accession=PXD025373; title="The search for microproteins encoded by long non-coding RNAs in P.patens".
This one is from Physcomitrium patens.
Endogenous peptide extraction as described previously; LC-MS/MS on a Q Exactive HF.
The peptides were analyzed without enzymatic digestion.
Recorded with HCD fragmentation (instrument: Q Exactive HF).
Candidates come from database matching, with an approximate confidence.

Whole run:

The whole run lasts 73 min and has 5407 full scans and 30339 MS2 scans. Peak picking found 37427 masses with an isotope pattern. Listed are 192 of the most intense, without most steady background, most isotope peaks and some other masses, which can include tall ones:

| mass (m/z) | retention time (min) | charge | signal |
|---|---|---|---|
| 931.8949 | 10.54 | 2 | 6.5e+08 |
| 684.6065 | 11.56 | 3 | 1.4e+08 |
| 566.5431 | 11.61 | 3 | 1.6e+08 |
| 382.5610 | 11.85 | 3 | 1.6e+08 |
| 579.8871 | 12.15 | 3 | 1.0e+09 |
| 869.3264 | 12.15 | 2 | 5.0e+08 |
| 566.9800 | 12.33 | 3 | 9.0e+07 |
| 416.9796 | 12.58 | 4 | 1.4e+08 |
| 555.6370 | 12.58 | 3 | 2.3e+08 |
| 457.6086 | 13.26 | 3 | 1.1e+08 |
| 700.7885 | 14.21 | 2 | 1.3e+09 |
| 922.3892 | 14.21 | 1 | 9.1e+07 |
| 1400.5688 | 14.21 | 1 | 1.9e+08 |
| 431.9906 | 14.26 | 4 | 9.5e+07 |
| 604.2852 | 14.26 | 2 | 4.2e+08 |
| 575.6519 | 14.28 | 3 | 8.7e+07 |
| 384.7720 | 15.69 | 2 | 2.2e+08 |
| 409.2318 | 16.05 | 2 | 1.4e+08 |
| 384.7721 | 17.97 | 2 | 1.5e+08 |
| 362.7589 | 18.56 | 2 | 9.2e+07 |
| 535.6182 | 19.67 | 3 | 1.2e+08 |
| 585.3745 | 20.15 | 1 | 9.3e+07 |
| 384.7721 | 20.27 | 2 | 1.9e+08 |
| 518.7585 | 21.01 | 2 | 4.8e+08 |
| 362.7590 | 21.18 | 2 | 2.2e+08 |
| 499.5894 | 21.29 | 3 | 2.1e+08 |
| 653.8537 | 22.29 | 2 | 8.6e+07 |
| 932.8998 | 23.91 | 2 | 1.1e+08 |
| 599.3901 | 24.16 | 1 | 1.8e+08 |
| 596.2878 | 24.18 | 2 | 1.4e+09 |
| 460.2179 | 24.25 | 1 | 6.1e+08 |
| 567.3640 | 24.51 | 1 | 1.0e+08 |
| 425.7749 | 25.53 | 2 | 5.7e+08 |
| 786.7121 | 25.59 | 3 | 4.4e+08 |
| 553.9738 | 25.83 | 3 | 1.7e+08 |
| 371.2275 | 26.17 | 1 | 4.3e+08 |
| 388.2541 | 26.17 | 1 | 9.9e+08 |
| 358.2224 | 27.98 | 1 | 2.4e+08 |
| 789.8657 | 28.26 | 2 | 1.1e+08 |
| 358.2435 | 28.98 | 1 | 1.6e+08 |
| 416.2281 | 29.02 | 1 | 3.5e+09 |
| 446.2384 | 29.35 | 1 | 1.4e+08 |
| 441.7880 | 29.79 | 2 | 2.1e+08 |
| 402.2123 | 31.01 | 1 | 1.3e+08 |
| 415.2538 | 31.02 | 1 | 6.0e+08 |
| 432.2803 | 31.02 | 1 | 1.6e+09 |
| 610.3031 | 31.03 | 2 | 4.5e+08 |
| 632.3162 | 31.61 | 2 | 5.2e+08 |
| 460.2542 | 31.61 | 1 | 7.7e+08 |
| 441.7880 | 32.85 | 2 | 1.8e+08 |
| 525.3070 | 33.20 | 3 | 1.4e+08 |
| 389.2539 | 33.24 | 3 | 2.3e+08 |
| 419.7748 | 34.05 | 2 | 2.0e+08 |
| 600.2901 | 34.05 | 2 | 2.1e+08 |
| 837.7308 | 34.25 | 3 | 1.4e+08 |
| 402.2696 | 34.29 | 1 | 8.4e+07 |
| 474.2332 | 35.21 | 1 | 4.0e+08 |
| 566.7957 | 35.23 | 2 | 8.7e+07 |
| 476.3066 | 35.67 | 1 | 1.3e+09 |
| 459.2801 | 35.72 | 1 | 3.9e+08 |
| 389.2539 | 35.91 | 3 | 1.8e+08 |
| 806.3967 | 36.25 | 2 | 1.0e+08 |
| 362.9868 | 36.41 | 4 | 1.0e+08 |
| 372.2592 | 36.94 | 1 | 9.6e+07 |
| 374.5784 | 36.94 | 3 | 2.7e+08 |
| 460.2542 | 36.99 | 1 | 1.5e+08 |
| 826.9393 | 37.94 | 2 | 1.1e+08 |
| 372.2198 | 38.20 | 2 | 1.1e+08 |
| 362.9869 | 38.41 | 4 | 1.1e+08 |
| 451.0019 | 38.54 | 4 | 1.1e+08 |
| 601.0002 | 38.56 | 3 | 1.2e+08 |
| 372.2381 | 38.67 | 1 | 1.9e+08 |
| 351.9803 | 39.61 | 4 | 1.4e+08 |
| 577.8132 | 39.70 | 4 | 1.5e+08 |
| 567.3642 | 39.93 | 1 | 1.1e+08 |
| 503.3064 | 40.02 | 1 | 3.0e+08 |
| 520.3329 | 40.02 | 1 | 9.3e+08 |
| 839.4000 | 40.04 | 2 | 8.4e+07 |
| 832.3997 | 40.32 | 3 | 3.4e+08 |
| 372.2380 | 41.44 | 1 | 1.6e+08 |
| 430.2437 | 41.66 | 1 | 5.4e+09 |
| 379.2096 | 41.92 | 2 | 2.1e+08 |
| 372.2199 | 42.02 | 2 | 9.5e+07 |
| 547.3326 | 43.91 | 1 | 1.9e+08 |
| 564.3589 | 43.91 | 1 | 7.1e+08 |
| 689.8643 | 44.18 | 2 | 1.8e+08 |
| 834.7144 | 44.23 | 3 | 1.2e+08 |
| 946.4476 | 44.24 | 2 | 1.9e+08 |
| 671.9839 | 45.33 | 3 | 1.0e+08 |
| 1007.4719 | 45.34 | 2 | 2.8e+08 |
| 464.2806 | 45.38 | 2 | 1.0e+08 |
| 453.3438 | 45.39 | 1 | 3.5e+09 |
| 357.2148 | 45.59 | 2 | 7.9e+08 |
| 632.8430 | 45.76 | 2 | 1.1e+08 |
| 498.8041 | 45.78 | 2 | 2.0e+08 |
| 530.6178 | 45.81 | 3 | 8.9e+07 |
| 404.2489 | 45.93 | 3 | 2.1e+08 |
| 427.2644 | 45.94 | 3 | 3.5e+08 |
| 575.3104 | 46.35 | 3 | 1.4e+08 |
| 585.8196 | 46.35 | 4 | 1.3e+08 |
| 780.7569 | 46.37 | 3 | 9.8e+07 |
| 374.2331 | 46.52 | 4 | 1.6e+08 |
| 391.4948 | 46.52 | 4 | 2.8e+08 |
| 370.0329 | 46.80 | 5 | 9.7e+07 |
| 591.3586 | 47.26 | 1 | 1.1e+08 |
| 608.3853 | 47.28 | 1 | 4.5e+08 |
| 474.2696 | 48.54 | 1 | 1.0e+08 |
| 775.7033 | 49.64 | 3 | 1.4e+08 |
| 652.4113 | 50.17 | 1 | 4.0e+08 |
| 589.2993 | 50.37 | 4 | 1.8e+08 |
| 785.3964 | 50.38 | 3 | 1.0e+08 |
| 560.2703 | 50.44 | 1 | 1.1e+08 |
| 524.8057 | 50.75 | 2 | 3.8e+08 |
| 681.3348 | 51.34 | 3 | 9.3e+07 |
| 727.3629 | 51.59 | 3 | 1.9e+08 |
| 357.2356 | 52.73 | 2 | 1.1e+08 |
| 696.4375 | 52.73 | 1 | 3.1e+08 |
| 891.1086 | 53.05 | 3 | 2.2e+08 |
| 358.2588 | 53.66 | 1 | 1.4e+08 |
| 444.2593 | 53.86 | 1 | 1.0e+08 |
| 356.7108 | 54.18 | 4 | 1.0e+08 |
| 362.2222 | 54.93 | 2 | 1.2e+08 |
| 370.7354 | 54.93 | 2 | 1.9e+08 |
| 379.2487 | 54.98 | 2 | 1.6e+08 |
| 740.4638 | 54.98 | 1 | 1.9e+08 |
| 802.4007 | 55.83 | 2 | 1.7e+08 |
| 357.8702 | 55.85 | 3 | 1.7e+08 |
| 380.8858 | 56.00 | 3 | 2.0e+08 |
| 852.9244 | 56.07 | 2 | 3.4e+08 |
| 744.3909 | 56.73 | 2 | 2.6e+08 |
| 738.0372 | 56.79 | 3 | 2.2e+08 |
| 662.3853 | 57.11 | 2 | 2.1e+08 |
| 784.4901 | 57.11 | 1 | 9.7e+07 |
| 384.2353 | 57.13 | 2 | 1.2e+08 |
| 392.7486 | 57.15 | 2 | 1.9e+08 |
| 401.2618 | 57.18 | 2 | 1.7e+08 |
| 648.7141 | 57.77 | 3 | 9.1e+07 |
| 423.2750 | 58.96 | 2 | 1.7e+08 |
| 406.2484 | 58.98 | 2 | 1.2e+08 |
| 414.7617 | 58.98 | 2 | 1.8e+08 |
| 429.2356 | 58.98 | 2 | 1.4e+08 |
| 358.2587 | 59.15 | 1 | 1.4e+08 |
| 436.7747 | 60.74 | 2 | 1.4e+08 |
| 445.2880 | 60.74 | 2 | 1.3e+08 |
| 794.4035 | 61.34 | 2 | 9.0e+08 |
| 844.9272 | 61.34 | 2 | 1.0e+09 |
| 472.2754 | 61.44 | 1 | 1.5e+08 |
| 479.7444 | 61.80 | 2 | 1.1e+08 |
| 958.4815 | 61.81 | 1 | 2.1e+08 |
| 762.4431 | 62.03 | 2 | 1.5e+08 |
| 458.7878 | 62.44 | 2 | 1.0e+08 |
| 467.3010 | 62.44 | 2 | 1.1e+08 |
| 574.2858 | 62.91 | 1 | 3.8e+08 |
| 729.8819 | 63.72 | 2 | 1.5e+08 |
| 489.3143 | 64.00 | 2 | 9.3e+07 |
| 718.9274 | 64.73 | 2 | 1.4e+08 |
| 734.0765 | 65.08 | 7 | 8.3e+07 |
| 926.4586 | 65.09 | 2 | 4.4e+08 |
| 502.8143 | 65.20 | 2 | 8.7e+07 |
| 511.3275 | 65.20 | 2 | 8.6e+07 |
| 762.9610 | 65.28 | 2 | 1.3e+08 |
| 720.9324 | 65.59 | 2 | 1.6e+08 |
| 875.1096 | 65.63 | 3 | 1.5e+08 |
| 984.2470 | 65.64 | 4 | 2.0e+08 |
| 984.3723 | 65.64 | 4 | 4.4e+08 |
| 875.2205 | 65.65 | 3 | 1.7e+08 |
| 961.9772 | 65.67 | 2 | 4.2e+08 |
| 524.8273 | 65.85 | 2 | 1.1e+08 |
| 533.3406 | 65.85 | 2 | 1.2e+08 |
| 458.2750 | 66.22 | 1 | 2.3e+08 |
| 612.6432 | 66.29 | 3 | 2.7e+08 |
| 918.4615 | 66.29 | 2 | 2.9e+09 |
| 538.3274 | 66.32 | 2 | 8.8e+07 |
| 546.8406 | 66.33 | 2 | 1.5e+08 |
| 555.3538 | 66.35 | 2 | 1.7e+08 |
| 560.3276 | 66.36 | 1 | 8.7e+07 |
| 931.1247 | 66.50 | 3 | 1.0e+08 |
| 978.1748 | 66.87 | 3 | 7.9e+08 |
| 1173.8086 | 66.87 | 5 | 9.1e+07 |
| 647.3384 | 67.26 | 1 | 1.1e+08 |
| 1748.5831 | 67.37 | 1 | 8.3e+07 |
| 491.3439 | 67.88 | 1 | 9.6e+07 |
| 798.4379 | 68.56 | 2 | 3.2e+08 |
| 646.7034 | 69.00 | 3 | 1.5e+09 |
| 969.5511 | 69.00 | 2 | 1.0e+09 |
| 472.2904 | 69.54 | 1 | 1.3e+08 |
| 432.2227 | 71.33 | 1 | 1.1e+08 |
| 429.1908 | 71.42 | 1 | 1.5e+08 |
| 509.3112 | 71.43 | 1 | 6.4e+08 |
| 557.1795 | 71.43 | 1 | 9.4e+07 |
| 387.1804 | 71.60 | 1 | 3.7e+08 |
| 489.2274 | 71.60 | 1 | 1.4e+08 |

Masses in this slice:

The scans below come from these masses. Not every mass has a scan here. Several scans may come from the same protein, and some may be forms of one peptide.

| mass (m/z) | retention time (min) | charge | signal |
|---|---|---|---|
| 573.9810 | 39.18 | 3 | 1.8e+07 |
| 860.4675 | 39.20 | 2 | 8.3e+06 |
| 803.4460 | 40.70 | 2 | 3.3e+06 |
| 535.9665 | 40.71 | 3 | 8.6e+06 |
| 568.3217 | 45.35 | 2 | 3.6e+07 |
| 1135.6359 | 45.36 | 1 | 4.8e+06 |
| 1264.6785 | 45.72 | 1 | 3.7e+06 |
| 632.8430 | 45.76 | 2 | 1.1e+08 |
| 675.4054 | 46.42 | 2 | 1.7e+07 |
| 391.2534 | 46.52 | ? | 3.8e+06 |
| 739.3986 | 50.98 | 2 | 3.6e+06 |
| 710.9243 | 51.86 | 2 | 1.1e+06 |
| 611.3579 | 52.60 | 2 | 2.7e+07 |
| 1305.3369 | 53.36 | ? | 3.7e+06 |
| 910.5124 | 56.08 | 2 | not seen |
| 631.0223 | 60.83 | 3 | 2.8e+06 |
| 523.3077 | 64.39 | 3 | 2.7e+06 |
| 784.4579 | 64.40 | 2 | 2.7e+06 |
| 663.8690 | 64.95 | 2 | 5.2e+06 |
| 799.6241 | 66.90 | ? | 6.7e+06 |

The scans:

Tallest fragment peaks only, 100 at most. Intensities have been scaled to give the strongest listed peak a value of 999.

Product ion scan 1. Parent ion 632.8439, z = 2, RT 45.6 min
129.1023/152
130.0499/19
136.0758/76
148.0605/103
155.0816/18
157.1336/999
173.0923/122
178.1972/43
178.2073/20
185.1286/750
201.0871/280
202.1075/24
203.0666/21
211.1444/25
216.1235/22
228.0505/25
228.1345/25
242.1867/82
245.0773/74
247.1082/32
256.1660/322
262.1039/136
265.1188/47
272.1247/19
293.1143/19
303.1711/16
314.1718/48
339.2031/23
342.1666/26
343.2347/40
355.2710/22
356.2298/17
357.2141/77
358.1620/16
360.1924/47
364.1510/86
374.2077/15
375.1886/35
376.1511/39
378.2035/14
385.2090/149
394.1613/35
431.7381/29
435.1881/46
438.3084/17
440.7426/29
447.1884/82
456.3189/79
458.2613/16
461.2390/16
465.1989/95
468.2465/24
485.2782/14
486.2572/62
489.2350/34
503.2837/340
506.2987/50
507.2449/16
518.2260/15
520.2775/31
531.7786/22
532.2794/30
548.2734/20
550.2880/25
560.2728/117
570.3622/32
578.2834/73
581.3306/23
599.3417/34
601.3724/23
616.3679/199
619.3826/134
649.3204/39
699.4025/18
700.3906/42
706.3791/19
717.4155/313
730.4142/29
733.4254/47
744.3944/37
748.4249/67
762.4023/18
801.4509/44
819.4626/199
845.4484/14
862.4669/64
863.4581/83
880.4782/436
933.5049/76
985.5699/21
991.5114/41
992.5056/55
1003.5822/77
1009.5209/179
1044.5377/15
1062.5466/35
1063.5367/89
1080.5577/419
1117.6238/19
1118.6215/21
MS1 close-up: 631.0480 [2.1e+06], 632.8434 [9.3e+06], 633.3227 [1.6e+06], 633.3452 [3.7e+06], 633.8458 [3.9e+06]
Call: AIAEYTIKINE
Match probability: 99%
Assigned peaks:
y1-H2O 130.0499
Y immonium 136.0758
y1 148.0605
a2 157.1336
internal AE-CO 173.0923
b2 185.1286
internal AE 201.0871
internal IN 228.1345
internal IK 242.1867
y2-NH3 245.0773
internal YT-H2O 247.1082
b3 256.1660
y2 262.1039
internal YT 265.1188
internal EY 293.1143
internal IAE 314.1718
internal TIK 343.2347
internal IKI 355.2710
internal KIN 356.2298
a4 357.2141
y3-NH3 358.1620
internal YTI-H2O 360.1924
internal AEY 364.1510
y3 375.1886
internal EYT-H2O 376.1511
internal YTI 378.2035
b4 385.2090
internal EYT 394.1613
y7-H2O²⁺ 431.7381
y7²⁺ 440.7426
internal TIKI 456.3189
internal AEYT 465.1989
y4-NH3 486.2572
y4 503.2837
internal YTIK 506.2987
internal EYTI 507.2449
a5 520.2775
y9-H2O²⁺ 531.7786
b5 548.2734
y5-NH3 599.3417
y5 616.3679
b6 649.3204
y6-H2O 699.4025
y6-NH3 700.3906
y6 717.4155
b7-H2O 744.3944
b7 762.4023
y7-H2O 862.4669
y7-NH3 863.4581
y7 880.4782
b9-H2O 985.5699
y8-H2O 991.5114
b9 1003.5822
y8 1009.5209
y9-H2O 1062.5466
y9-NH3 1063.5367
y9 1080.5577
b10 1117.6238
b10 isotope 1118.6215

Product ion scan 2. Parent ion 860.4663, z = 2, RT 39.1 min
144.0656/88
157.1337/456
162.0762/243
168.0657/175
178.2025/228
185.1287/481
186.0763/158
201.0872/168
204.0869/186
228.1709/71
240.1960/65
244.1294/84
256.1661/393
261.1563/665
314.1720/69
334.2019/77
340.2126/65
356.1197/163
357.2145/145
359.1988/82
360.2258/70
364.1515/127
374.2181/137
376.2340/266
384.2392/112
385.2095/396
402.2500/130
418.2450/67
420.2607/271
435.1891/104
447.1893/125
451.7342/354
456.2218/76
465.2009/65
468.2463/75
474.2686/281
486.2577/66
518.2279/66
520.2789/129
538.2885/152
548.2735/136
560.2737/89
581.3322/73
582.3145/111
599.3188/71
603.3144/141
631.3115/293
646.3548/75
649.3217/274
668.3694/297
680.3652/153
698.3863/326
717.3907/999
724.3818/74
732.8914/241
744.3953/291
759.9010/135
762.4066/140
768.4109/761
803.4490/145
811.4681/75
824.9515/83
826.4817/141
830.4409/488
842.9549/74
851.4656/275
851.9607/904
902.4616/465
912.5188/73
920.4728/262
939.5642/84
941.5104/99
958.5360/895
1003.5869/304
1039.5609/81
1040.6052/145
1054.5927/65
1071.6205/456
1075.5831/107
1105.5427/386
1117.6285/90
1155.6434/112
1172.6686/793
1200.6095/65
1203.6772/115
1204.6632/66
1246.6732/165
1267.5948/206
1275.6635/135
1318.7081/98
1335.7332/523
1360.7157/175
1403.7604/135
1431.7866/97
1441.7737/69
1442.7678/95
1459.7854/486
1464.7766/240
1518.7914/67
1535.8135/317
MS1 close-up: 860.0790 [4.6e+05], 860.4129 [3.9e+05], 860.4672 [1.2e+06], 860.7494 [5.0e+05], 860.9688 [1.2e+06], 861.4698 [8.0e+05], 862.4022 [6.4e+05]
Relative to scan 1, this peptide measures about 455.24 Da heavier. The peaks in common include scan 1's b2, b3, b4, b5, b6, b7, b9 and b10. Moved by the same mass: scan 1's y1 to 603.3144 (y6 here), y3 to 830.4409 (y8 here), y4 to 958.5360 (y9 here), y5 to 1071.6205 (y10 here), y6 to 1172.6686 (y11 here).
Call: AIAEYTIKINEGGVKN
Match probability: 99%
Assigned peaks:
a2 157.1337
b2 185.1287
internal AE 201.0872
a3 228.1709
y2-NH3 244.1294
b3 256.1661
y2 261.1563
internal IAE 314.1720
a4 357.2145
y3 360.2258
internal AEY 364.1515
b4 385.2095
internal AEYT 465.2009
y5 474.2686
a5 520.2789
b5 548.2735
y6 603.3144
b6-H2O 631.3115
b6 649.3217
y12²⁺ 668.3694
y13-NH3²⁺ 724.3818
y13²⁺ 732.8914
b7-H2O 744.3953
y14-NH3²⁺ 759.9010
b7 762.4066
y14²⁺ 768.4109
y15²⁺ 824.9515
y8 830.4409
prec-H2O²⁺ 851.4656
prec-NH3²⁺ 851.9607
y9-NH3 941.5104
y9 958.5360
b9 1003.5869
y10-NH3 1054.5927
y10 1071.6205
b10 1117.6285
y11-NH3 1155.6434
y11 1172.6686
b11 1246.6732
y12-NH3 1318.7081
y12 1335.7332
b13 1360.7157
a14 1431.7866
b14-H2O 1441.7737
b14-NH3 1442.7678
b14 1459.7854
y13 1464.7766
y14-NH3 1518.7914
y14 1535.8135

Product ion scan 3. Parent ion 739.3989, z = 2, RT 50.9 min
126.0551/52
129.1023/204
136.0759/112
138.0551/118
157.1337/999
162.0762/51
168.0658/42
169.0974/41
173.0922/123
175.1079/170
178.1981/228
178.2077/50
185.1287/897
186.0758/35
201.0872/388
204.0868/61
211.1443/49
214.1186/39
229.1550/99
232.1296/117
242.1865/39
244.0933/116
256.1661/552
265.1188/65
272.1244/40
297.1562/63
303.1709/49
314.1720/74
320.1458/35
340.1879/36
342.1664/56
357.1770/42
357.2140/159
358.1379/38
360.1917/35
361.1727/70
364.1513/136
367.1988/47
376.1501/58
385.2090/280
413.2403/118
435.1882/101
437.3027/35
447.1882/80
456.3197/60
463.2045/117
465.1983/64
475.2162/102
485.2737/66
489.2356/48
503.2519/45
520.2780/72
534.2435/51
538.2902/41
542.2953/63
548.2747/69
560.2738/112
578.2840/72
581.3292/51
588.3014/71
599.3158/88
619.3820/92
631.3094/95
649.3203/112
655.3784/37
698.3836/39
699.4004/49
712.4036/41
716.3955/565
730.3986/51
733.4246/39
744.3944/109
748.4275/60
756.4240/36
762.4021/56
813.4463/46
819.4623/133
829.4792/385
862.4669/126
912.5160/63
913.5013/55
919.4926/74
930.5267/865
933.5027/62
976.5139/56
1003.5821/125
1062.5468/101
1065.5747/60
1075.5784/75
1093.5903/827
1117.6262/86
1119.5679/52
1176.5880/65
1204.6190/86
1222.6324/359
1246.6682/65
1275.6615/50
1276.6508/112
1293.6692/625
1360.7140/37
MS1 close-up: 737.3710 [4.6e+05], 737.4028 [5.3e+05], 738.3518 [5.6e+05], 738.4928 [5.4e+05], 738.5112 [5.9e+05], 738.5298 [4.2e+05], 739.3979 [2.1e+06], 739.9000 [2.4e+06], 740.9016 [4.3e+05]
Relative to scan 1, this peptide measures about 213.11 Da heavier. The peaks in common include that scan's b2, b3, b4, b5, b6, b7, b9 and b10. Moved by the same mass: that scan's y1 to 361.1727 (y4 here), y2 to 475.2162 (y5 here), y3 to 588.3014 (y6 here), y4 to 716.3955 (y7 here), y5 to 829.4792 (y8 here).
Call: AIAEYTIKINEGGV
Match probability: 99%
Assigned peaks:
Y immonium 136.0759
a2 157.1337
internal AE-CO 173.0922
y2 175.1079
b2 185.1287
internal AE 201.0872
y3-H2O 214.1186
y3 232.1296
internal IK 242.1865
internal NE 244.0933
b3 256.1661
internal YT 265.1188
internal IAE 314.1720
internal INE 357.1770
a4 357.2140
internal NEGG 358.1379
y4 361.1727
internal AEY 364.1513
b4-H2O 367.1988
b4 385.2090
internal TIKI 456.3197
internal AEYT 465.1983
y5 475.2162
internal KINE 485.2737
a5 520.2780
y10-H2O²⁺ 538.2902
b5 548.2747
y6 588.3014
b6-H2O 631.3094
b6 649.3203
y7-H2O 698.3836
y7 716.3955
prec-H2O²⁺ 730.3986
b7-H2O 744.3944
b7 762.4021
y8 829.4792
y9-H2O 912.5160
y9-NH3 913.5013
y9 930.5267
b9 1003.5821
y10-H2O 1075.5784
y10 1093.5903
b10 1117.6262
y11-H2O 1204.6190
y11 1222.6324
b11 1246.6682
y12-H2O 1275.6615
y12-NH3 1276.6508
y12 1293.6692
b13 1360.7140

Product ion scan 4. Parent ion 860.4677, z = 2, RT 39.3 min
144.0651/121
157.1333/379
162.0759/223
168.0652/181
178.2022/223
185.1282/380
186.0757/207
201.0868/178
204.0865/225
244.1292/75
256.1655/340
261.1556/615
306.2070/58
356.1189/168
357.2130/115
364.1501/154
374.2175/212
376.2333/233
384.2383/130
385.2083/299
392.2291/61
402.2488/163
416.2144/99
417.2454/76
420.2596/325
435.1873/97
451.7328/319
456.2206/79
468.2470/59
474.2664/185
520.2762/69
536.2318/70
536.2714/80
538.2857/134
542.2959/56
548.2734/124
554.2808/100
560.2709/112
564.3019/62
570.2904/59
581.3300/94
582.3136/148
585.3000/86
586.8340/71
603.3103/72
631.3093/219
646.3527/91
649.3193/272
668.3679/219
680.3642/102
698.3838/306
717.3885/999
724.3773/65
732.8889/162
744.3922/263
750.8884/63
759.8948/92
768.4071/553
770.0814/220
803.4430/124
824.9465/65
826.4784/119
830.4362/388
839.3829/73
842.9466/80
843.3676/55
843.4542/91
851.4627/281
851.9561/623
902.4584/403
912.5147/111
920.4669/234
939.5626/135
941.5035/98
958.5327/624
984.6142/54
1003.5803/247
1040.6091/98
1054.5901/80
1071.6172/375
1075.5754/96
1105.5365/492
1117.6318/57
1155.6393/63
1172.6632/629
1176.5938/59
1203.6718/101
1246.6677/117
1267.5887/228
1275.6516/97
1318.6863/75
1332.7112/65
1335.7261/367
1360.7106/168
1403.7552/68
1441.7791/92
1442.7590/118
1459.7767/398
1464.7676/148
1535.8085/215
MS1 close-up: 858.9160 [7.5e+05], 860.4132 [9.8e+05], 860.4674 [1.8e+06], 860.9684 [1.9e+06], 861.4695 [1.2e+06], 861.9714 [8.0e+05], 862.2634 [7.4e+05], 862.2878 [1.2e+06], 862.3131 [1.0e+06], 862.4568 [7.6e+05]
The same precursor as scan 2 and at about the same time. Recurring here: scan 2's y11, y12, y12²⁺, y13, y13²⁺, y14, y14²⁺ and y15²⁺.
Call: AIAEYTIKINEGGVKN
Match probability: 99%
Assigned peaks:
a2 157.1333
b2 185.1282
internal AE 201.0868
y2-NH3 244.1292
b3 256.1655
y2 261.1556
a4 357.2130
internal AEY 364.1501
b4 385.2083
y4 417.2454
y5 474.2664
a5 520.2762
b5 548.2734
y6-H2O 585.3000
y11²⁺ 586.8340
y6 603.3103
b6-H2O 631.3093
b6 649.3193
y12²⁺ 668.3679
y13-NH3²⁺ 724.3773
y13²⁺ 732.8889
b7-H2O 744.3922
y14-NH3²⁺ 759.8948
y14²⁺ 768.4071
y15²⁺ 824.9465
y8 830.4362
prec-H2O²⁺ 851.4627
prec-NH3²⁺ 851.9561
y9-NH3 941.5035
y9 958.5327
b9 1003.5803
y10-NH3 1054.5901
y10 1071.6172
b10 1117.6318
y11-NH3 1155.6393
y11 1172.6632
b11 1246.6677
a13 1332.7112
y12 1335.7261
b13 1360.7106
b14-H2O 1441.7791
b14-NH3 1442.7590
b14 1459.7767
y13 1464.7676
y14 1535.8085

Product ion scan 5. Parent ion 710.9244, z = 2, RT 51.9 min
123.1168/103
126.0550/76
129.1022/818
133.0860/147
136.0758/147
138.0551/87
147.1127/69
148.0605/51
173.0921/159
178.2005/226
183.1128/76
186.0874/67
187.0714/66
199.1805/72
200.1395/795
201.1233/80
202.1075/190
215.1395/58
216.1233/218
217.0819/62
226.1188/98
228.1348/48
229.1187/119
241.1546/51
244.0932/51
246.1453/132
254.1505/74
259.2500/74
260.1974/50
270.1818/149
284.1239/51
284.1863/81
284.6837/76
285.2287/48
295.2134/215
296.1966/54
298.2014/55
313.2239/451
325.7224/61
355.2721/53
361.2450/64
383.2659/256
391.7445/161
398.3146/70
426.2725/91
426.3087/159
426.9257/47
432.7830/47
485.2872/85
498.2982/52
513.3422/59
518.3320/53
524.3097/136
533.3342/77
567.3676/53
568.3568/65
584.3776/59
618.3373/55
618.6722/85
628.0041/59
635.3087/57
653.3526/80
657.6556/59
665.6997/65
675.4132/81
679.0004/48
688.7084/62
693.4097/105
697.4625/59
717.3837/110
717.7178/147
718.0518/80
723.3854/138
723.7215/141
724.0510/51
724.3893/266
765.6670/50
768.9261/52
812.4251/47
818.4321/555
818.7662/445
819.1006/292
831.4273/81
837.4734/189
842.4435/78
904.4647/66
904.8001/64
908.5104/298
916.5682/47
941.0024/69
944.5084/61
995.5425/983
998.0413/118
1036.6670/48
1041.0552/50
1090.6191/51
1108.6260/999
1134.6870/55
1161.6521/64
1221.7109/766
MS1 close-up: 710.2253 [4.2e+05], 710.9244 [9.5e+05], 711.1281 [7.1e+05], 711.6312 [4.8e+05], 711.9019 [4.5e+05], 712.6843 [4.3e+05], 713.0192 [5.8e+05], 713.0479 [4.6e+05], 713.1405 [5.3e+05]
Call: AKIISAIAEYTIK
Match probability: 99%
Assigned peaks:
y1-H2O 129.1022
Y immonium 136.0758
y1 147.1127
b2-NH3 183.1128
b2 200.1395
internal IS 201.1233
internal TI 215.1395
y2 260.1974
a3 285.2287
b3-H2O 295.2134
b3-NH3 296.1966
b3 313.2239
internal KII 355.2721
y3 361.2450
a4 398.3146
b4 426.3087
b5 513.3422
y4 524.3097
b6 584.3776
y5 653.3526
y12²⁺ 675.4132
b7 697.4625
y6 724.3893
y7 837.4734
y8 908.5104
y9 995.5425
y10-H2O 1090.6191
y10 1108.6260
b11 1161.6521
y11 1221.7109

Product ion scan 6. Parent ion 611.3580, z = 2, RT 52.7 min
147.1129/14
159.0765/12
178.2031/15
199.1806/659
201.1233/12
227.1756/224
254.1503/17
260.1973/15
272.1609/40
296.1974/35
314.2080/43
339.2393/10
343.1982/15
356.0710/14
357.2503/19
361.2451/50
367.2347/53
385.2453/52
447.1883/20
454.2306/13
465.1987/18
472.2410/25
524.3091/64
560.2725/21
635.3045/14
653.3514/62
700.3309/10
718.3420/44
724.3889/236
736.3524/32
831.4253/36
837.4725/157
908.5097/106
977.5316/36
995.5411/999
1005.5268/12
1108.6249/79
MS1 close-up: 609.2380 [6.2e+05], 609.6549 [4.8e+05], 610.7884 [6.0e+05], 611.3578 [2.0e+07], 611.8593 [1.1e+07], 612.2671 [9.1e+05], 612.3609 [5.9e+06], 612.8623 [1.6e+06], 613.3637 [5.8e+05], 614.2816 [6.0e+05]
Relative to scan 5, the neutral mass is about 199.13 Da lighter. Shared peaks include that scan's y3, y4, y5, y6, y7, y8, y9 and y10. Moved by the same mass: scan 5's b4 to 227.1756 (b2 here), b5 to 314.2080 (b3 here), b6 to 385.2453 (b4 here).
Call: IISAIAEYTIK
Match probability: 99%
Assigned peaks:
y1 147.1129
internal SA 159.0765
a2 199.1806
internal IS 201.1233
b2 227.1756
internal ISA-H2O 254.1503
y2 260.1973
internal ISA 272.1609
b3-H2O 296.1974
b3 314.2080
internal SAIA 343.1982
a4 357.2503
y3 361.2451
b4-H2O 367.2347
b4 385.2453
internal AEYT 465.1987
y4 524.3091
y5 653.3514
y6 724.3889
y7 837.4725
y8 908.5097
y9-H2O 977.5316
y9 995.5411
y10 1108.6249

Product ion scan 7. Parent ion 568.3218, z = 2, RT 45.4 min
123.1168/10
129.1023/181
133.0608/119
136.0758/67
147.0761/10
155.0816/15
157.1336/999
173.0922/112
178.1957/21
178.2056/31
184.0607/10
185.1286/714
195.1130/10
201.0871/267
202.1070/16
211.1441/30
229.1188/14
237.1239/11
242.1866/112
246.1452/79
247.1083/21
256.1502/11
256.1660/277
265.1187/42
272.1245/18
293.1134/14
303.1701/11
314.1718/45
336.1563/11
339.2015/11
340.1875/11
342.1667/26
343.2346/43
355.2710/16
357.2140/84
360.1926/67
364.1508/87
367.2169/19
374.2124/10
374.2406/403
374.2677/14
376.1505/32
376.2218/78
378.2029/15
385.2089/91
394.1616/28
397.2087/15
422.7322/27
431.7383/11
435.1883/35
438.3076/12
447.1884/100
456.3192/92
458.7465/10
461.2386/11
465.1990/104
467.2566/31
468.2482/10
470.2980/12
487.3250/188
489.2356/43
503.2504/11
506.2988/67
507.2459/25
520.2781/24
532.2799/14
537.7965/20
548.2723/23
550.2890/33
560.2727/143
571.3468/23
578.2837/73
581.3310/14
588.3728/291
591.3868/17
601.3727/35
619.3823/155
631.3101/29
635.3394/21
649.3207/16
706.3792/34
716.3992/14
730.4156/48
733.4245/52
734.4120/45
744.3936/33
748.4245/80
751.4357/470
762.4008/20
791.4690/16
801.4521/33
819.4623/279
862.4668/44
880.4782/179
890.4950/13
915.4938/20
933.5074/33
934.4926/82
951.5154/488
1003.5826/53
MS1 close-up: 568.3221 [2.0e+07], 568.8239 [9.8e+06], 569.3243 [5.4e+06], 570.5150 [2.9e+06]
Against scan 1, this peptide measures about 129.04 Da lighter. Recurring here: scan 1's b2, b3, b4, b5, b6, b7 and b9. Moved by the same mass: scan 1's y2 to 133.0608 (y1 here), y3 to 246.1452 (y2 here), y4 to 374.2406 (y3 here), y5 to 487.3250 (y4 here), y6 to 588.3728 (y5 here).
Call: AIAEYTIKIN
Match probability: 99%
Assigned peaks:
y1 133.0608
Y immonium 136.0758
a2 157.1336
internal AE-CO 173.0922
b2 185.1286
internal AE 201.0871
y2-NH3 229.1188
internal YT-CO 237.1239
internal IK 242.1866
y2 246.1452
internal YT-H2O 247.1083
b3 256.1660
internal YT 265.1187
internal EY 293.1134
internal IAE 314.1718
internal TIK 343.2346
internal IKI 355.2710
y3-NH3 357.2140
internal YTI-H2O 360.1926
internal AEY 364.1508
y6-H2O²⁺ 367.2169
y3 374.2406
internal EYT-H2O 376.1505
y6²⁺ 376.2218
internal YTI 378.2029
b4 385.2089
internal EYT 394.1616
y7-H2O²⁺ 431.7383
internal TIKI 456.3192
internal AEYT 465.1990
y8-H2O²⁺ 467.2566
y4-NH3 470.2980
y4 487.3250
internal YTIK 506.2988
internal EYTI 507.2459
a5 520.2781
b5 548.2723
y5-NH3 571.3468
y5 588.3728
b6-H2O 631.3101
b6 649.3207
y6-H2O 733.4245
y6-NH3 734.4120
b7-H2O 744.3936
y6 751.4357
b7 762.4008
y7-H2O 862.4668
y7 880.4782
b8 890.4950
y8-H2O 933.5074
y8-NH3 934.4926
y8 951.5154
b9 1003.5826

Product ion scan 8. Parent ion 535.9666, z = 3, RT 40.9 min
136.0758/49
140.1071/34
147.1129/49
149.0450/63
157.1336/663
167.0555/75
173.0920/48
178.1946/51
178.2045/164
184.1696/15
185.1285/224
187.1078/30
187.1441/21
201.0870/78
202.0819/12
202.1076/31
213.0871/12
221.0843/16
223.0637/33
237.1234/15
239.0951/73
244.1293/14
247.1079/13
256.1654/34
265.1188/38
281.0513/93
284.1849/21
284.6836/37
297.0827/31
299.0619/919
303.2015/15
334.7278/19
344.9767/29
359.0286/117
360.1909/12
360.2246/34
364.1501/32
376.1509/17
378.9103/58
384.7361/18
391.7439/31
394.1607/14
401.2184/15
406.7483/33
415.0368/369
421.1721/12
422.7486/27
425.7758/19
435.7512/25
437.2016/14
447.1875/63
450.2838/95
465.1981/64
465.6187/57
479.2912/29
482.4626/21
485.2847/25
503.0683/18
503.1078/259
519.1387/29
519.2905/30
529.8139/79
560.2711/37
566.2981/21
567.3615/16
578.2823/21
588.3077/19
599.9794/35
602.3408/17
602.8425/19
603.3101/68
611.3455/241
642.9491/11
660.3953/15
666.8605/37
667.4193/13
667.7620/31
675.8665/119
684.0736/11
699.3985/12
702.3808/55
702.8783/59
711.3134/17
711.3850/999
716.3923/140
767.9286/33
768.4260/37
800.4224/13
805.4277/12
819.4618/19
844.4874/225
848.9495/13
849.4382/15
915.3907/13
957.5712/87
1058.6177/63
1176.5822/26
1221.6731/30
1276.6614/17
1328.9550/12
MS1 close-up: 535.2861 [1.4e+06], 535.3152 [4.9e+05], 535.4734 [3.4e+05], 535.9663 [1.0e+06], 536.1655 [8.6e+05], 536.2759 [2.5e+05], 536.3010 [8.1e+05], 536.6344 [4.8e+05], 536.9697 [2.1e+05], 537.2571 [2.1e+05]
Compared with scan 2, this peptide measures about 114.04 Da lighter. Recurring here: that scan's b2 and b3. Shifted by that mass: scan 2's y2 to 147.1129 (y1 here), y5 to 360.2246 (y4 here), y8 to 716.3923 (y7 here), y9 to 844.4874 (y8 here), y10 to 957.5712 (y9 here).
Call: AIAEYTIKINEGGVK
Match probability: 99%
Assigned peaks:
Y immonium 136.0758
y1 147.1129
a2 157.1336
internal AE-CO 173.0920
b2 185.1285
internal AE 201.0870
internal YT-CO 237.1234
internal YT-H2O 247.1079
b3 256.1654
internal YT 265.1188
y3 303.2015
y4 360.2246
internal AEY 364.1501
internal EYT-H2O 376.1509
internal EYT 394.1607
y8²⁺ 422.7486
internal AEYT 465.1981
y9²⁺ 479.2912
y10²⁺ 529.8139
y11-H2O²⁺ 602.3408
y11-H2O²⁺ isotope 602.8425
y6 603.3101
y11²⁺ 611.3455
y12-H2O²⁺ 666.8605
y12²⁺ 675.8665
y13-H2O²⁺ 702.3808
y13-NH3²⁺ 702.8783
y13²⁺ 711.3850
y7 716.3923
y14²⁺ 767.9286
y14²⁺ isotope 768.4260
y8 844.4874
y9 957.5712
y10 1058.6177
y11 1221.6731

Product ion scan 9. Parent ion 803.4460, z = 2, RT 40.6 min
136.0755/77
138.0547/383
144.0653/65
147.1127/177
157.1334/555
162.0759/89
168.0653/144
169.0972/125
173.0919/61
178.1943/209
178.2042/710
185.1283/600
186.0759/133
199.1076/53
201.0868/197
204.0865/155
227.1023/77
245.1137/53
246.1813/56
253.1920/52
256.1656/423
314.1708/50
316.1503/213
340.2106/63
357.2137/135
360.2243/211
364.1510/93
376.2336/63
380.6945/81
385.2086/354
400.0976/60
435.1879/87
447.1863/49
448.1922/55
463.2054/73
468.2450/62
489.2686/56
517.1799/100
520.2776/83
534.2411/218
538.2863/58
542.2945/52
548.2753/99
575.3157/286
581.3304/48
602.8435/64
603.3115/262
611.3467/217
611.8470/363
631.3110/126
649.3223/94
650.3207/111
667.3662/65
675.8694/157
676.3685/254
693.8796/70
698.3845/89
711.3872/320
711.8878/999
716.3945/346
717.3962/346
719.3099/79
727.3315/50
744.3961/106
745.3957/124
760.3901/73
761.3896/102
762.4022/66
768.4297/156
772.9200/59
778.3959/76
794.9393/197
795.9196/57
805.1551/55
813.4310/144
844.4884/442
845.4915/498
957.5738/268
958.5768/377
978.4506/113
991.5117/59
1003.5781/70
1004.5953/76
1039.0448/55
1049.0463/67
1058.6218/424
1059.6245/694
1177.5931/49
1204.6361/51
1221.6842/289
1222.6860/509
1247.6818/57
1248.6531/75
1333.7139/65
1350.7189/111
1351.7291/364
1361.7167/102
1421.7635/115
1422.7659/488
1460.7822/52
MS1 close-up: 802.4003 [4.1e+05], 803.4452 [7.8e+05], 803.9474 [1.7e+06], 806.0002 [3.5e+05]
The same neutral mass as scan 8, at another charge and at about the same time. The peaks in common include that scan's y7, y8, y9, y10, y11, y11²⁺, y12²⁺ and y13²⁺.
Call: AIAEYTIKINEGGVK
Match probability: 99%
Assigned peaks:
Y immonium 136.0755
y1 147.1127
a2 157.1334
b2 185.1283
y2 246.1813
b3 256.1656
internal IAE 314.1708
a4 357.2137
y4 360.2243
internal AEY 364.1510
b4 385.2086
y5 489.2686
a5 520.2776
b5 548.2753
y6 603.3115
y11²⁺ 611.3467
b6-H2O 631.3110
b6 649.3223
y12²⁺ 675.8694
y12²⁺ isotope 676.3685
y7-H2O 698.3845
y13²⁺ 711.3872
y7 716.3945
b7-H2O 744.3961
b7 762.4022
prec-NH3²⁺ 794.9393
y8 844.4884
y9 957.5738
b9 1003.5781
y10 1058.6218
y11 1221.6842
y12 1350.7189
y13 1421.7635

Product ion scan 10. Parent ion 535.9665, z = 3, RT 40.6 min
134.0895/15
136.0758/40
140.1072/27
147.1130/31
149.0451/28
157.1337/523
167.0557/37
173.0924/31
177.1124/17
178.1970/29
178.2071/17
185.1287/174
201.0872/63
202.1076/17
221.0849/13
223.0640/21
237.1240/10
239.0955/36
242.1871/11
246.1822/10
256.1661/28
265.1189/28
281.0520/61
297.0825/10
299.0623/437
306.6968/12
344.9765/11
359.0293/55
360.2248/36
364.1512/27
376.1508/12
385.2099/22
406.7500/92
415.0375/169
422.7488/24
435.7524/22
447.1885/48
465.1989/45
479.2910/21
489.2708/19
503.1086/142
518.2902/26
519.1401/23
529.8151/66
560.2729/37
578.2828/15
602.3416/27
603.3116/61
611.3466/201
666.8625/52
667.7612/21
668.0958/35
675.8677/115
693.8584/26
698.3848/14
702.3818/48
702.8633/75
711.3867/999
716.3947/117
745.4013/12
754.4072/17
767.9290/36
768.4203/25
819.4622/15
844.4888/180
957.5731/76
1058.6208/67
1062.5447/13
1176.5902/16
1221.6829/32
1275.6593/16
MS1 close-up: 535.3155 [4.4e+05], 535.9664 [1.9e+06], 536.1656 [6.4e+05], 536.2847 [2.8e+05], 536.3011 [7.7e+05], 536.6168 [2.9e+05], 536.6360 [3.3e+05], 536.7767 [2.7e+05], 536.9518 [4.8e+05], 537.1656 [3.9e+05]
Same neutral mass as scan 9, in a different charge state and at about the same time. Recurring here: that scan's y7, y8, y9, y10, y11, y11²⁺, y12²⁺ and y13²⁺.
Call: AIAEYTIKINEGGVK
Match probability: 99%
Assigned peaks:
Y immonium 136.0758
y1 147.1130
a2 157.1337
internal AE-CO 173.0924
b2 185.1287
internal AE 201.0872
internal YT-CO 237.1240
internal IK 242.1871
y2 246.1822
b3 256.1661
internal YT 265.1189
y4 360.2248
internal AEY 364.1512
b4 385.2099
y8²⁺ 422.7488
internal AEYT 465.1989
y9²⁺ 479.2910
y5 489.2708
y10²⁺ 529.8151
y11-H2O²⁺ 602.3416
y6 603.3116
y11²⁺ 611.3466
y12-H2O²⁺ 666.8625
y12²⁺ 675.8677
y7-H2O 698.3848
y13-H2O²⁺ 702.3818
y13²⁺ 711.3867
y7 716.3947
y14²⁺ 767.9290
y8 844.4888
y9 957.5731
y10 1058.6208
y11 1221.6829

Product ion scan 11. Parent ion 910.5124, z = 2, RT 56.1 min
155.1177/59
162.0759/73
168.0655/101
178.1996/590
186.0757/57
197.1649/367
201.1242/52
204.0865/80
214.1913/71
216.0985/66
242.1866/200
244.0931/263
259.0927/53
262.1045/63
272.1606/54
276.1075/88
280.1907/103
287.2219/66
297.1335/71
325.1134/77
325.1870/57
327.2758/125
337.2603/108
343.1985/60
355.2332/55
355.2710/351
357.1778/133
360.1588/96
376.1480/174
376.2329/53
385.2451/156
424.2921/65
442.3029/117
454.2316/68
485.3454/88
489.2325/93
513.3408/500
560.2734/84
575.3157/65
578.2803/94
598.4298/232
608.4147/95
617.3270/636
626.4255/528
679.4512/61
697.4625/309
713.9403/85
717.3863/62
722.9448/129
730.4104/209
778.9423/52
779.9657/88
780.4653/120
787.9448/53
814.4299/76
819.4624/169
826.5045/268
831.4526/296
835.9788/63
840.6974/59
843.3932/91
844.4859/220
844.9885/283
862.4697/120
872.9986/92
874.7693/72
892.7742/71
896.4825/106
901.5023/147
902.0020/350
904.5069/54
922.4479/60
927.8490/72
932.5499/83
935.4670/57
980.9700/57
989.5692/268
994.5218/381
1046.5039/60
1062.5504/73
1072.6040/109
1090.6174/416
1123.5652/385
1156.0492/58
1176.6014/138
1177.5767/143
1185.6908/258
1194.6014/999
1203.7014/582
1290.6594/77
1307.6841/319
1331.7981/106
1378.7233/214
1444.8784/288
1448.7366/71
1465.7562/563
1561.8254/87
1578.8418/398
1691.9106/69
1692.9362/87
Call: KIISAIAEYTIKINEGG
Match probability: 99%
Assigned peaks:
internal IS 201.1242
a2 214.1913
b2 242.1866
y3-H2O 244.0931
y3 262.1045
internal ISA 272.1606
a3 327.2758
b3-H2O 337.2603
internal SAIA 343.1985
b3 355.2710
internal INE 357.1778
y4 376.1480
internal IISA 385.2451
b4-H2O 424.2921
b4 442.3029
a5 485.3454
y5 489.2325
b5 513.3408
a6 598.4298
b6-H2O 608.4147
y6 617.3270
b6 626.4255
b7-H2O 679.4512
b7 697.4625
b13-H2O²⁺ 713.9403
b13²⁺ 722.9448
y7 730.4104
b14²⁺ 779.9657
b14²⁺ isotope 780.4653
y8-NH3 814.4299
b8 826.5045
y8 831.4526
b15-NH3²⁺ 835.9788
b15²⁺ 844.4859
b15²⁺ isotope 844.9885
b16²⁺ 872.9986
prec-H2O²⁺ 901.5023
prec-NH3²⁺ 902.0020
b9 989.5692
y9 994.5218
b10-H2O 1072.6040
b10 1090.6174
y10 1123.5652
y11-H2O 1176.6014
y11-NH3 1177.5767
b11-H2O 1185.6908
y11 1194.6014
b11 1203.7014
y12-NH3 1290.6594
y12 1307.6841
b12 1331.7981
y13 1378.7233
b13 1444.8784
y14-NH3 1448.7366
y14 1465.7562
y15-NH3 1561.8254
y15 1578.8418
y16 1691.9106

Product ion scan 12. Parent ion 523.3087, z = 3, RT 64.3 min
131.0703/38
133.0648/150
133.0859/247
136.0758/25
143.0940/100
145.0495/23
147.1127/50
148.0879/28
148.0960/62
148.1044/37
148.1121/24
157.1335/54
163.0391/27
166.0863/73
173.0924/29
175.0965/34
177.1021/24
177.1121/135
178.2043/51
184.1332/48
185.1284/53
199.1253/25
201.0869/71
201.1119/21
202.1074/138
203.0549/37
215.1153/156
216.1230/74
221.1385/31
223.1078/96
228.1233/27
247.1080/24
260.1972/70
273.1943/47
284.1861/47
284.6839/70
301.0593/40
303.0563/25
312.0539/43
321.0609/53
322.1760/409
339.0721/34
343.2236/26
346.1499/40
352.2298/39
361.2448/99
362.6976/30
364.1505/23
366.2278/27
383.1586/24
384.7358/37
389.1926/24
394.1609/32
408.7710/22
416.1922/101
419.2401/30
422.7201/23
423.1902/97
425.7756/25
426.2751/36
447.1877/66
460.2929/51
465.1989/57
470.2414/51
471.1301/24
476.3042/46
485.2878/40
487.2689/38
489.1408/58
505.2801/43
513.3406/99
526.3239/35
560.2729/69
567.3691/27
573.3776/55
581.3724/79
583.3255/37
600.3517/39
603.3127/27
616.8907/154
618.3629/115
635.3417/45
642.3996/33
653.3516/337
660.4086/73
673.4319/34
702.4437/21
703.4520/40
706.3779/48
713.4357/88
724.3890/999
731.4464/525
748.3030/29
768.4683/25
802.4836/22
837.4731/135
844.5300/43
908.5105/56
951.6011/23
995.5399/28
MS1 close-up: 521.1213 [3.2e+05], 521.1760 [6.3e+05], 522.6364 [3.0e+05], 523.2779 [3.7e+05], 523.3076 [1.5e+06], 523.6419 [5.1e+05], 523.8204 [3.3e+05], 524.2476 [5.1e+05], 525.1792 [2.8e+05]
Relative to scan 5, the neutral mass is about 147.07 Da heavier. Recurring here: that scan's y1, y2, y3, y5, y6, y7, y8 and y9. Shifted by that mass: that scan's b3 to 460.2929 (b4 here), b4 to 573.3776 (b5 here), b5 to 660.4086 (b6 here), b6 to 731.4464 (b7 here), b7 to 844.5300 (b8 here).
Call: FAKIISAIAEYTIK
Match probability: 99%
Assigned peaks:
Y immonium 136.0758
y1 147.1127
y2 260.1972
y3 361.2448
y6²⁺ 362.6976
internal AEY 364.1505
b7²⁺ 366.2278
internal EYT 394.1609
y7²⁺ 419.2401
b4 460.2929
internal AEYT 465.1989
b5 573.3776
y5-H2O 635.3417
b6-H2O 642.3996
y5 653.3516
b6 660.4086
a7 703.4520
y6-H2O 706.3779
b7-H2O 713.4357
y6 724.3890
b7 731.4464
y7 837.4731
b8 844.5300
y8 908.5105
y9 995.5399

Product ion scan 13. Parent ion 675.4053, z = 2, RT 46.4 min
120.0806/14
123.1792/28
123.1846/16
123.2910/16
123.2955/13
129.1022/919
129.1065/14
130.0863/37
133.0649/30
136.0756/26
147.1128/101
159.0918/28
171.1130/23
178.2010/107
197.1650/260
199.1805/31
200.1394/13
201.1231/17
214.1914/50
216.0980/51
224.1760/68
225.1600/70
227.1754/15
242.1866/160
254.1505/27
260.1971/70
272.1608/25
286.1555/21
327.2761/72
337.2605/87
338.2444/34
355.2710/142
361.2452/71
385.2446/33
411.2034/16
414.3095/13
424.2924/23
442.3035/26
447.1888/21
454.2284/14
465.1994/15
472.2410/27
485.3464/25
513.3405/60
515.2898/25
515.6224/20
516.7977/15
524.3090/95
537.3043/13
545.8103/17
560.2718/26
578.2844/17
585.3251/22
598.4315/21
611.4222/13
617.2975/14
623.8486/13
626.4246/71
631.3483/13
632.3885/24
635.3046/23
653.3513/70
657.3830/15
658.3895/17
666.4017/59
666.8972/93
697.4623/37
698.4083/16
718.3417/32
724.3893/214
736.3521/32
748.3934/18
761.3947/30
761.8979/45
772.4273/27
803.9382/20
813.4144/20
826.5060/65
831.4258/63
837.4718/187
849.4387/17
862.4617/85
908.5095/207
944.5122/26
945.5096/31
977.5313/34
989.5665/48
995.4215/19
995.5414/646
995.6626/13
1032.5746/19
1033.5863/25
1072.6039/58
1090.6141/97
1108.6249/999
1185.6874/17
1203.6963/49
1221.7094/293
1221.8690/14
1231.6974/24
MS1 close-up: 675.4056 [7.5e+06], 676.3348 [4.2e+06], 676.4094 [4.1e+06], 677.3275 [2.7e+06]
Against scan 5, this peptide measures about 71.04 Da lighter. Shared peaks include scan 5's y4, y5, y6, y7, y8, y9, y10 and y11. Moved by the same mass: scan 5's b3 to 242.1866 (b2 here), b4 to 355.2710 (b3 here), b5 to 442.3035 (b4 here), b6 to 513.3405 (b5 here), b7 to 626.4246 (b6 here).
Call: KIISAIAEYTIK
Match probability: 99%
Assigned peaks:
y1-H2O 129.1022
y1-NH3 130.0863
Y immonium 136.0756
y1 147.1128
internal II-CO 199.1805
internal IS 201.1231
a2 214.1914
b2-H2O 224.1760
b2-NH3 225.1600
internal II 227.1754
b2 242.1866
internal ISA-H2O 254.1505
y2 260.1971
internal ISA 272.1608
a3 327.2761
b3-H2O 337.2605
b3-NH3 338.2444
b3 355.2710
y3 361.2452
internal IISA 385.2446
a4 414.3095
b4-H2O 424.2924
b4 442.3035
internal AEYT 465.1994
a5 485.3464
b5 513.3405
y4 524.3090
b10²⁺ 545.8103
a6 598.4315
b6 626.4246
y5 653.3513
prec-H2O²⁺ 666.4017
prec-NH3²⁺ 666.8972
b7 697.4623
y6 724.3893
b8 826.5060
y7 837.4718
y8 908.5095
y9-H2O 977.5313
b9 989.5665
y9 995.5414
b10-H2O 1072.6039
b10 1090.6141
y10 1108.6249
b11-H2O 1185.6874
b11 1203.6963
y11 1221.7094

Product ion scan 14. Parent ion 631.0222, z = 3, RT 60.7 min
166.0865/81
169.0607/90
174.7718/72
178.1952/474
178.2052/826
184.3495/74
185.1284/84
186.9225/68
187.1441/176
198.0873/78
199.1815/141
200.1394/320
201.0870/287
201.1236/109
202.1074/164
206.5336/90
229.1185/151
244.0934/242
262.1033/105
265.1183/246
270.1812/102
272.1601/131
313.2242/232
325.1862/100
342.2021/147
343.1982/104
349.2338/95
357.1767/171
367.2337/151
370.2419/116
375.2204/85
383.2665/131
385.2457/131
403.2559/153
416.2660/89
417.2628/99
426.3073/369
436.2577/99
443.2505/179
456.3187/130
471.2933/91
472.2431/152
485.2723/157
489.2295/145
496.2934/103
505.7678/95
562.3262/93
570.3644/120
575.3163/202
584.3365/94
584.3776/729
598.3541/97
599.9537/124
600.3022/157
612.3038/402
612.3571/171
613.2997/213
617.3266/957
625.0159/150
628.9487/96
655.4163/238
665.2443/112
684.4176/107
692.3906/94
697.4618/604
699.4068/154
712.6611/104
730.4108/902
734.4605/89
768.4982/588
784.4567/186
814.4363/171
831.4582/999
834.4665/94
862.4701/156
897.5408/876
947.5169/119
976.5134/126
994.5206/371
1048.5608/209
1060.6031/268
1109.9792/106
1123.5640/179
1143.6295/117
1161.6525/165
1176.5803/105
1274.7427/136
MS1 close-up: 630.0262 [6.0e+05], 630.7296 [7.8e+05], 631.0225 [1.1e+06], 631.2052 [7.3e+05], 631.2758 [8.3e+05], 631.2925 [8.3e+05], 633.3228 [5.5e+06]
Relative to scan 11, the neutral mass is about 71.03 Da heavier. Shared peaks include that scan's y3, y5, y6, y7, y8, y9 and y10. Shifted by that mass: that scan's b2 to 313.2242 (b3 here), b3 to 426.3073 (b4 here), b5 to 584.3776 (b6 here), b6 to 697.4618 (b7 here), b7 to 768.4982 (b8 here).
Call: AKIISAIAEYTIKINEGG
Match probability: 99%
Assigned peaks:
internal AI 185.1284
b2 200.1394
internal AE 201.0870
internal IS 201.1236
y3-H2O 244.0934
y3 262.1033
internal YT 265.1183
internal ISA 272.1601
b3 313.2242
internal SAIA 343.1982
b7²⁺ 349.2338
internal INE 357.1767
internal IISA 385.2457
b4 426.3073
internal TIKI 456.3187
internal KINE 485.2723
y5 489.2295
b6 584.3776
y6-NH3 600.3022
y6 617.3266
prec-H2O³⁺ 625.0159
b7 697.4618
y7 730.4108
b8 768.4982
y8-NH3 814.4363
y8 831.4582
b9 897.5408
y9-H2O 976.5134
y9 994.5206
b10 1060.6031
y10 1123.5640
b11 1161.6525
y11-H2O 1176.5803
b12 1274.7427

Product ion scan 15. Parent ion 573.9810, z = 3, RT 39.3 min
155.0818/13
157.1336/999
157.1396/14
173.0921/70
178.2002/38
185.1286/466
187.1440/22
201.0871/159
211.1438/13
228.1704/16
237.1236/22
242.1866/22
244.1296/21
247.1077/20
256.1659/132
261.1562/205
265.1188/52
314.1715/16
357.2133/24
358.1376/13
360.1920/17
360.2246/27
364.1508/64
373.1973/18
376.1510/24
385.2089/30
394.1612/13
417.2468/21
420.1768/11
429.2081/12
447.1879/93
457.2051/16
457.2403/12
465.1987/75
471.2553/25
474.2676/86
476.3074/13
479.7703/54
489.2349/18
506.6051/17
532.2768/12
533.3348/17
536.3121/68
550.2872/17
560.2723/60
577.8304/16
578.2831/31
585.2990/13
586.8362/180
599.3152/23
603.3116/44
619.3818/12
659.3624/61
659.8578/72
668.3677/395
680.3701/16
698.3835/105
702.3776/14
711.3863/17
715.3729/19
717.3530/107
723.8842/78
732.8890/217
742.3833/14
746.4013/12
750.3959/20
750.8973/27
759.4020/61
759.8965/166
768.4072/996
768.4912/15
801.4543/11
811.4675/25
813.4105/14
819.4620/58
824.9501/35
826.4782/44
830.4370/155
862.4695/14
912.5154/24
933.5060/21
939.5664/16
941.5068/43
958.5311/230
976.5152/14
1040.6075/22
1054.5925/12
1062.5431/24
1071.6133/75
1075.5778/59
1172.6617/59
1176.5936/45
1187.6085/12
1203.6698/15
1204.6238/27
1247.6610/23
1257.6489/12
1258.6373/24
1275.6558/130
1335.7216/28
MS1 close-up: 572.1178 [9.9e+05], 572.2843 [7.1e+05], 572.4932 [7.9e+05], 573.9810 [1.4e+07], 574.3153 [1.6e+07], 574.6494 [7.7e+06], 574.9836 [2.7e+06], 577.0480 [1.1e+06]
Same neutral mass as scan 4, at another charge and at about the same time. Recurring here: that scan's y10, y11, y11²⁺, y12, y12²⁺, y13²⁺, y14²⁺ and y15²⁺.
Call: AIAEYTIKINEGGVKN
Match probability: 99%
Assigned peaks:
a2 157.1336
internal AE-CO 173.0921
b2 185.1286
internal AE 201.0871
a3 228.1704
internal YT-CO 237.1236
internal IK 242.1866
y2-NH3 244.1296
internal YT-H2O 247.1077
b3 256.1659
y2 261.1562
internal YT 265.1188
internal IAE 314.1715
a4 357.2133
internal NEGG 358.1376
y3 360.2246
internal AEY 364.1508
internal EYT-H2O 376.1510
b4 385.2089
internal EYT 394.1612
y4 417.2468
y5-NH3 457.2403
internal AEYT 465.1987
y9-NH3²⁺ 471.2553
y5 474.2676
y9²⁺ 479.7703
y10²⁺ 536.3121
y11-H2O²⁺ 577.8304
y6-H2O 585.2990
y11²⁺ 586.8362
y6 603.3116
y12-H2O²⁺ 659.3624
y12-NH3²⁺ 659.8578
y12²⁺ 668.3677
y7 717.3530
y13-H2O²⁺ 723.8842
y13²⁺ 732.8890
y14-H2O²⁺ 759.4020
y14-NH3²⁺ 759.8965
y14²⁺ 768.4072
y8-NH3 813.4105
y15²⁺ 824.9501
y8 830.4370
y9-NH3 941.5068
y9 958.5311
y10-NH3 1054.5925
y10 1071.6133
y11 1172.6617
y12 1335.7216

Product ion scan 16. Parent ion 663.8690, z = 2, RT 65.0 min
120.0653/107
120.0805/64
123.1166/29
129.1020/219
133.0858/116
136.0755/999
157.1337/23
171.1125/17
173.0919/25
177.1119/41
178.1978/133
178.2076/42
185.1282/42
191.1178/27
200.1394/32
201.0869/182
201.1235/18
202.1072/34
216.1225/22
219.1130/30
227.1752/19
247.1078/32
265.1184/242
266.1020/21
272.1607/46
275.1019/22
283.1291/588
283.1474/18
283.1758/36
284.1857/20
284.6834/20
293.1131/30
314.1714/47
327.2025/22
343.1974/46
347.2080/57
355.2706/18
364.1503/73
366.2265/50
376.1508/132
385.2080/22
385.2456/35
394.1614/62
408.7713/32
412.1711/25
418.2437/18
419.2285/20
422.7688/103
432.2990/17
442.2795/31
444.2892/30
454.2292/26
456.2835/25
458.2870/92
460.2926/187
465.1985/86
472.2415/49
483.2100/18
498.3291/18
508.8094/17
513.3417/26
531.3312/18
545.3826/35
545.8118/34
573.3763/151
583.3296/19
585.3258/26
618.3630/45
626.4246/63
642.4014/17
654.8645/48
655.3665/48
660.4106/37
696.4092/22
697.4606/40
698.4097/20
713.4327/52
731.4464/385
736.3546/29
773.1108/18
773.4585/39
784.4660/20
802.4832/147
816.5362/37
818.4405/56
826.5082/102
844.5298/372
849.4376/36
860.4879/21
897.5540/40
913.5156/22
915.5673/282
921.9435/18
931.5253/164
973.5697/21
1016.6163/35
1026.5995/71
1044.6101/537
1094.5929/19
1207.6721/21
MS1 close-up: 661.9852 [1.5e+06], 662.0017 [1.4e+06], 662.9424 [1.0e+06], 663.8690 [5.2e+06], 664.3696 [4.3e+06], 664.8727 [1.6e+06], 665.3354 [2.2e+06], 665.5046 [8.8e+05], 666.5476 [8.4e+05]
Against scan 12, the neutral mass is about 241.18 Da lighter. Recurring here: that scan's b4, b5, b6, b7, b7²⁺ and b8. Moved by the same mass: scan 12's y3 to 120.0653 (y1 here), y5 to 412.1711 (y3 here), y6 to 483.2100 (y4 here).
Call: FAKIISAIAEYT
Match probability: 99%
Assigned peaks:
y1 120.0653
F immonium 120.0805
Y immonium 136.0755
internal AI-CO 157.1337
internal AE-CO 173.0919
internal AI 185.1282
a2 191.1178
internal AK 200.1394
internal AE 201.0869
internal IS 201.1235
b2 219.1130
internal II 227.1752
y2-H2O 265.1184
internal ISA 272.1607
internal EY-H2O 275.1019
y2 283.1291
internal EY 293.1131
internal IAE 314.1714
internal SAIA 343.1974
b3 347.2080
internal KII 355.2706
internal AEY 364.1503
b7²⁺ 366.2265
internal AIAE 385.2080
internal IISA 385.2456
y3-H2O 394.1614
y3 412.1711
b8²⁺ 422.7688
a4 432.2990
b4-H2O 442.2795
b9²⁺ 458.2870
b4 460.2926
y4-H2O 465.1985
y4 483.2100
a5 545.3826
y10-H2O²⁺ 545.8118
b5 573.3763
b6-H2O 642.4014
prec-H2O²⁺ 654.8645
prec-H2O²⁺ isotope 655.3665
b6 660.4106
b7-H2O 713.4327
b7 731.4464
y7-H2O 736.3546
a8 816.5362
b8 844.5298
y8-H2O 849.4376
b9-H2O 897.5540
b9 915.5673
a10 1016.6163
b10-H2O 1026.5995
b10 1044.6101
b11 1207.6721

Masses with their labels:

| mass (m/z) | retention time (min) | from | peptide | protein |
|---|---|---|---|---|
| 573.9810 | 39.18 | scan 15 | AIAEYTIKINEGGVKN | Uncharacterized protein (A0A2K1JIX3) |
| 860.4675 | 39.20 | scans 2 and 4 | AIAEYTIKINEGGVKN | Uncharacterized protein (A0A2K1JIX3) |
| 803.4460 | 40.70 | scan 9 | AIAEYTIKINEGGVK | Uncharacterized protein (A0A2K1JIX3) |
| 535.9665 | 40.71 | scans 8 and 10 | AIAEYTIKINEGGVK | Uncharacterized protein (A0A2K1JIX3) |
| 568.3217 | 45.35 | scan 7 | AIAEYTIKIN | Uncharacterized protein (A0A2K1JIX3) |
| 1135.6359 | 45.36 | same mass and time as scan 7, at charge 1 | AIAEYTIKIN | Uncharacterized protein (A0A2K1JIX3) |
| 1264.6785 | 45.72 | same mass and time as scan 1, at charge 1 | AIAEYTIKINE | Uncharacterized protein (A0A2K1JIX3) |
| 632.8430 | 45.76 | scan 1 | AIAEYTIKINE | Uncharacterized protein (A0A2K1JIX3) |
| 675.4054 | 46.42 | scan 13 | KIISAIAEYTIK | Uncharacterized protein (A0A2K1JIX3) |
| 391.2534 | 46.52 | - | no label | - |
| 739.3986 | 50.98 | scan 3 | AIAEYTIKINEGGV | Uncharacterized protein (A0A2K1JIX3) |
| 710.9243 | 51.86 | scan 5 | AKIISAIAEYTIK | Uncharacterized protein (A0A2K1JIX3) |
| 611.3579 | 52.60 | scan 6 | IISAIAEYTIK | Uncharacterized protein (A0A2K1JIX3) |
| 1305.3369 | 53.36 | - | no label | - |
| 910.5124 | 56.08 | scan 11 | KIISAIAEYTIKINEGG | Uncharacterized protein (A0A2K1JIX3) |
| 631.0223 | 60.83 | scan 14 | AKIISAIAEYTIKINEGG | Uncharacterized protein (A0A2K1JIX3) |
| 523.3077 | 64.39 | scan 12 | FAKIISAIAEYTIK | Uncharacterized protein (A0A2K1JIX3) |
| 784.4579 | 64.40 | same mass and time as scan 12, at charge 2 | FAKIISAIAEYTIK | Uncharacterized protein (A0A2K1JIX3) |
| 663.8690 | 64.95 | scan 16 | FAKIISAIAEYT | Uncharacterized protein (A0A2K1JIX3) |
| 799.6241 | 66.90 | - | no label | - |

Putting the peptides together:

- Scans 1, 2, 3, 4, 5, 6, 7, 8, 9, 10, 11, 12, 13, 14, 15 and 16: 12 peptides of Uncharacterized protein (LOC112291799, A0A2K1JIX3). These scans cover residues 68-89 of its 543 residues.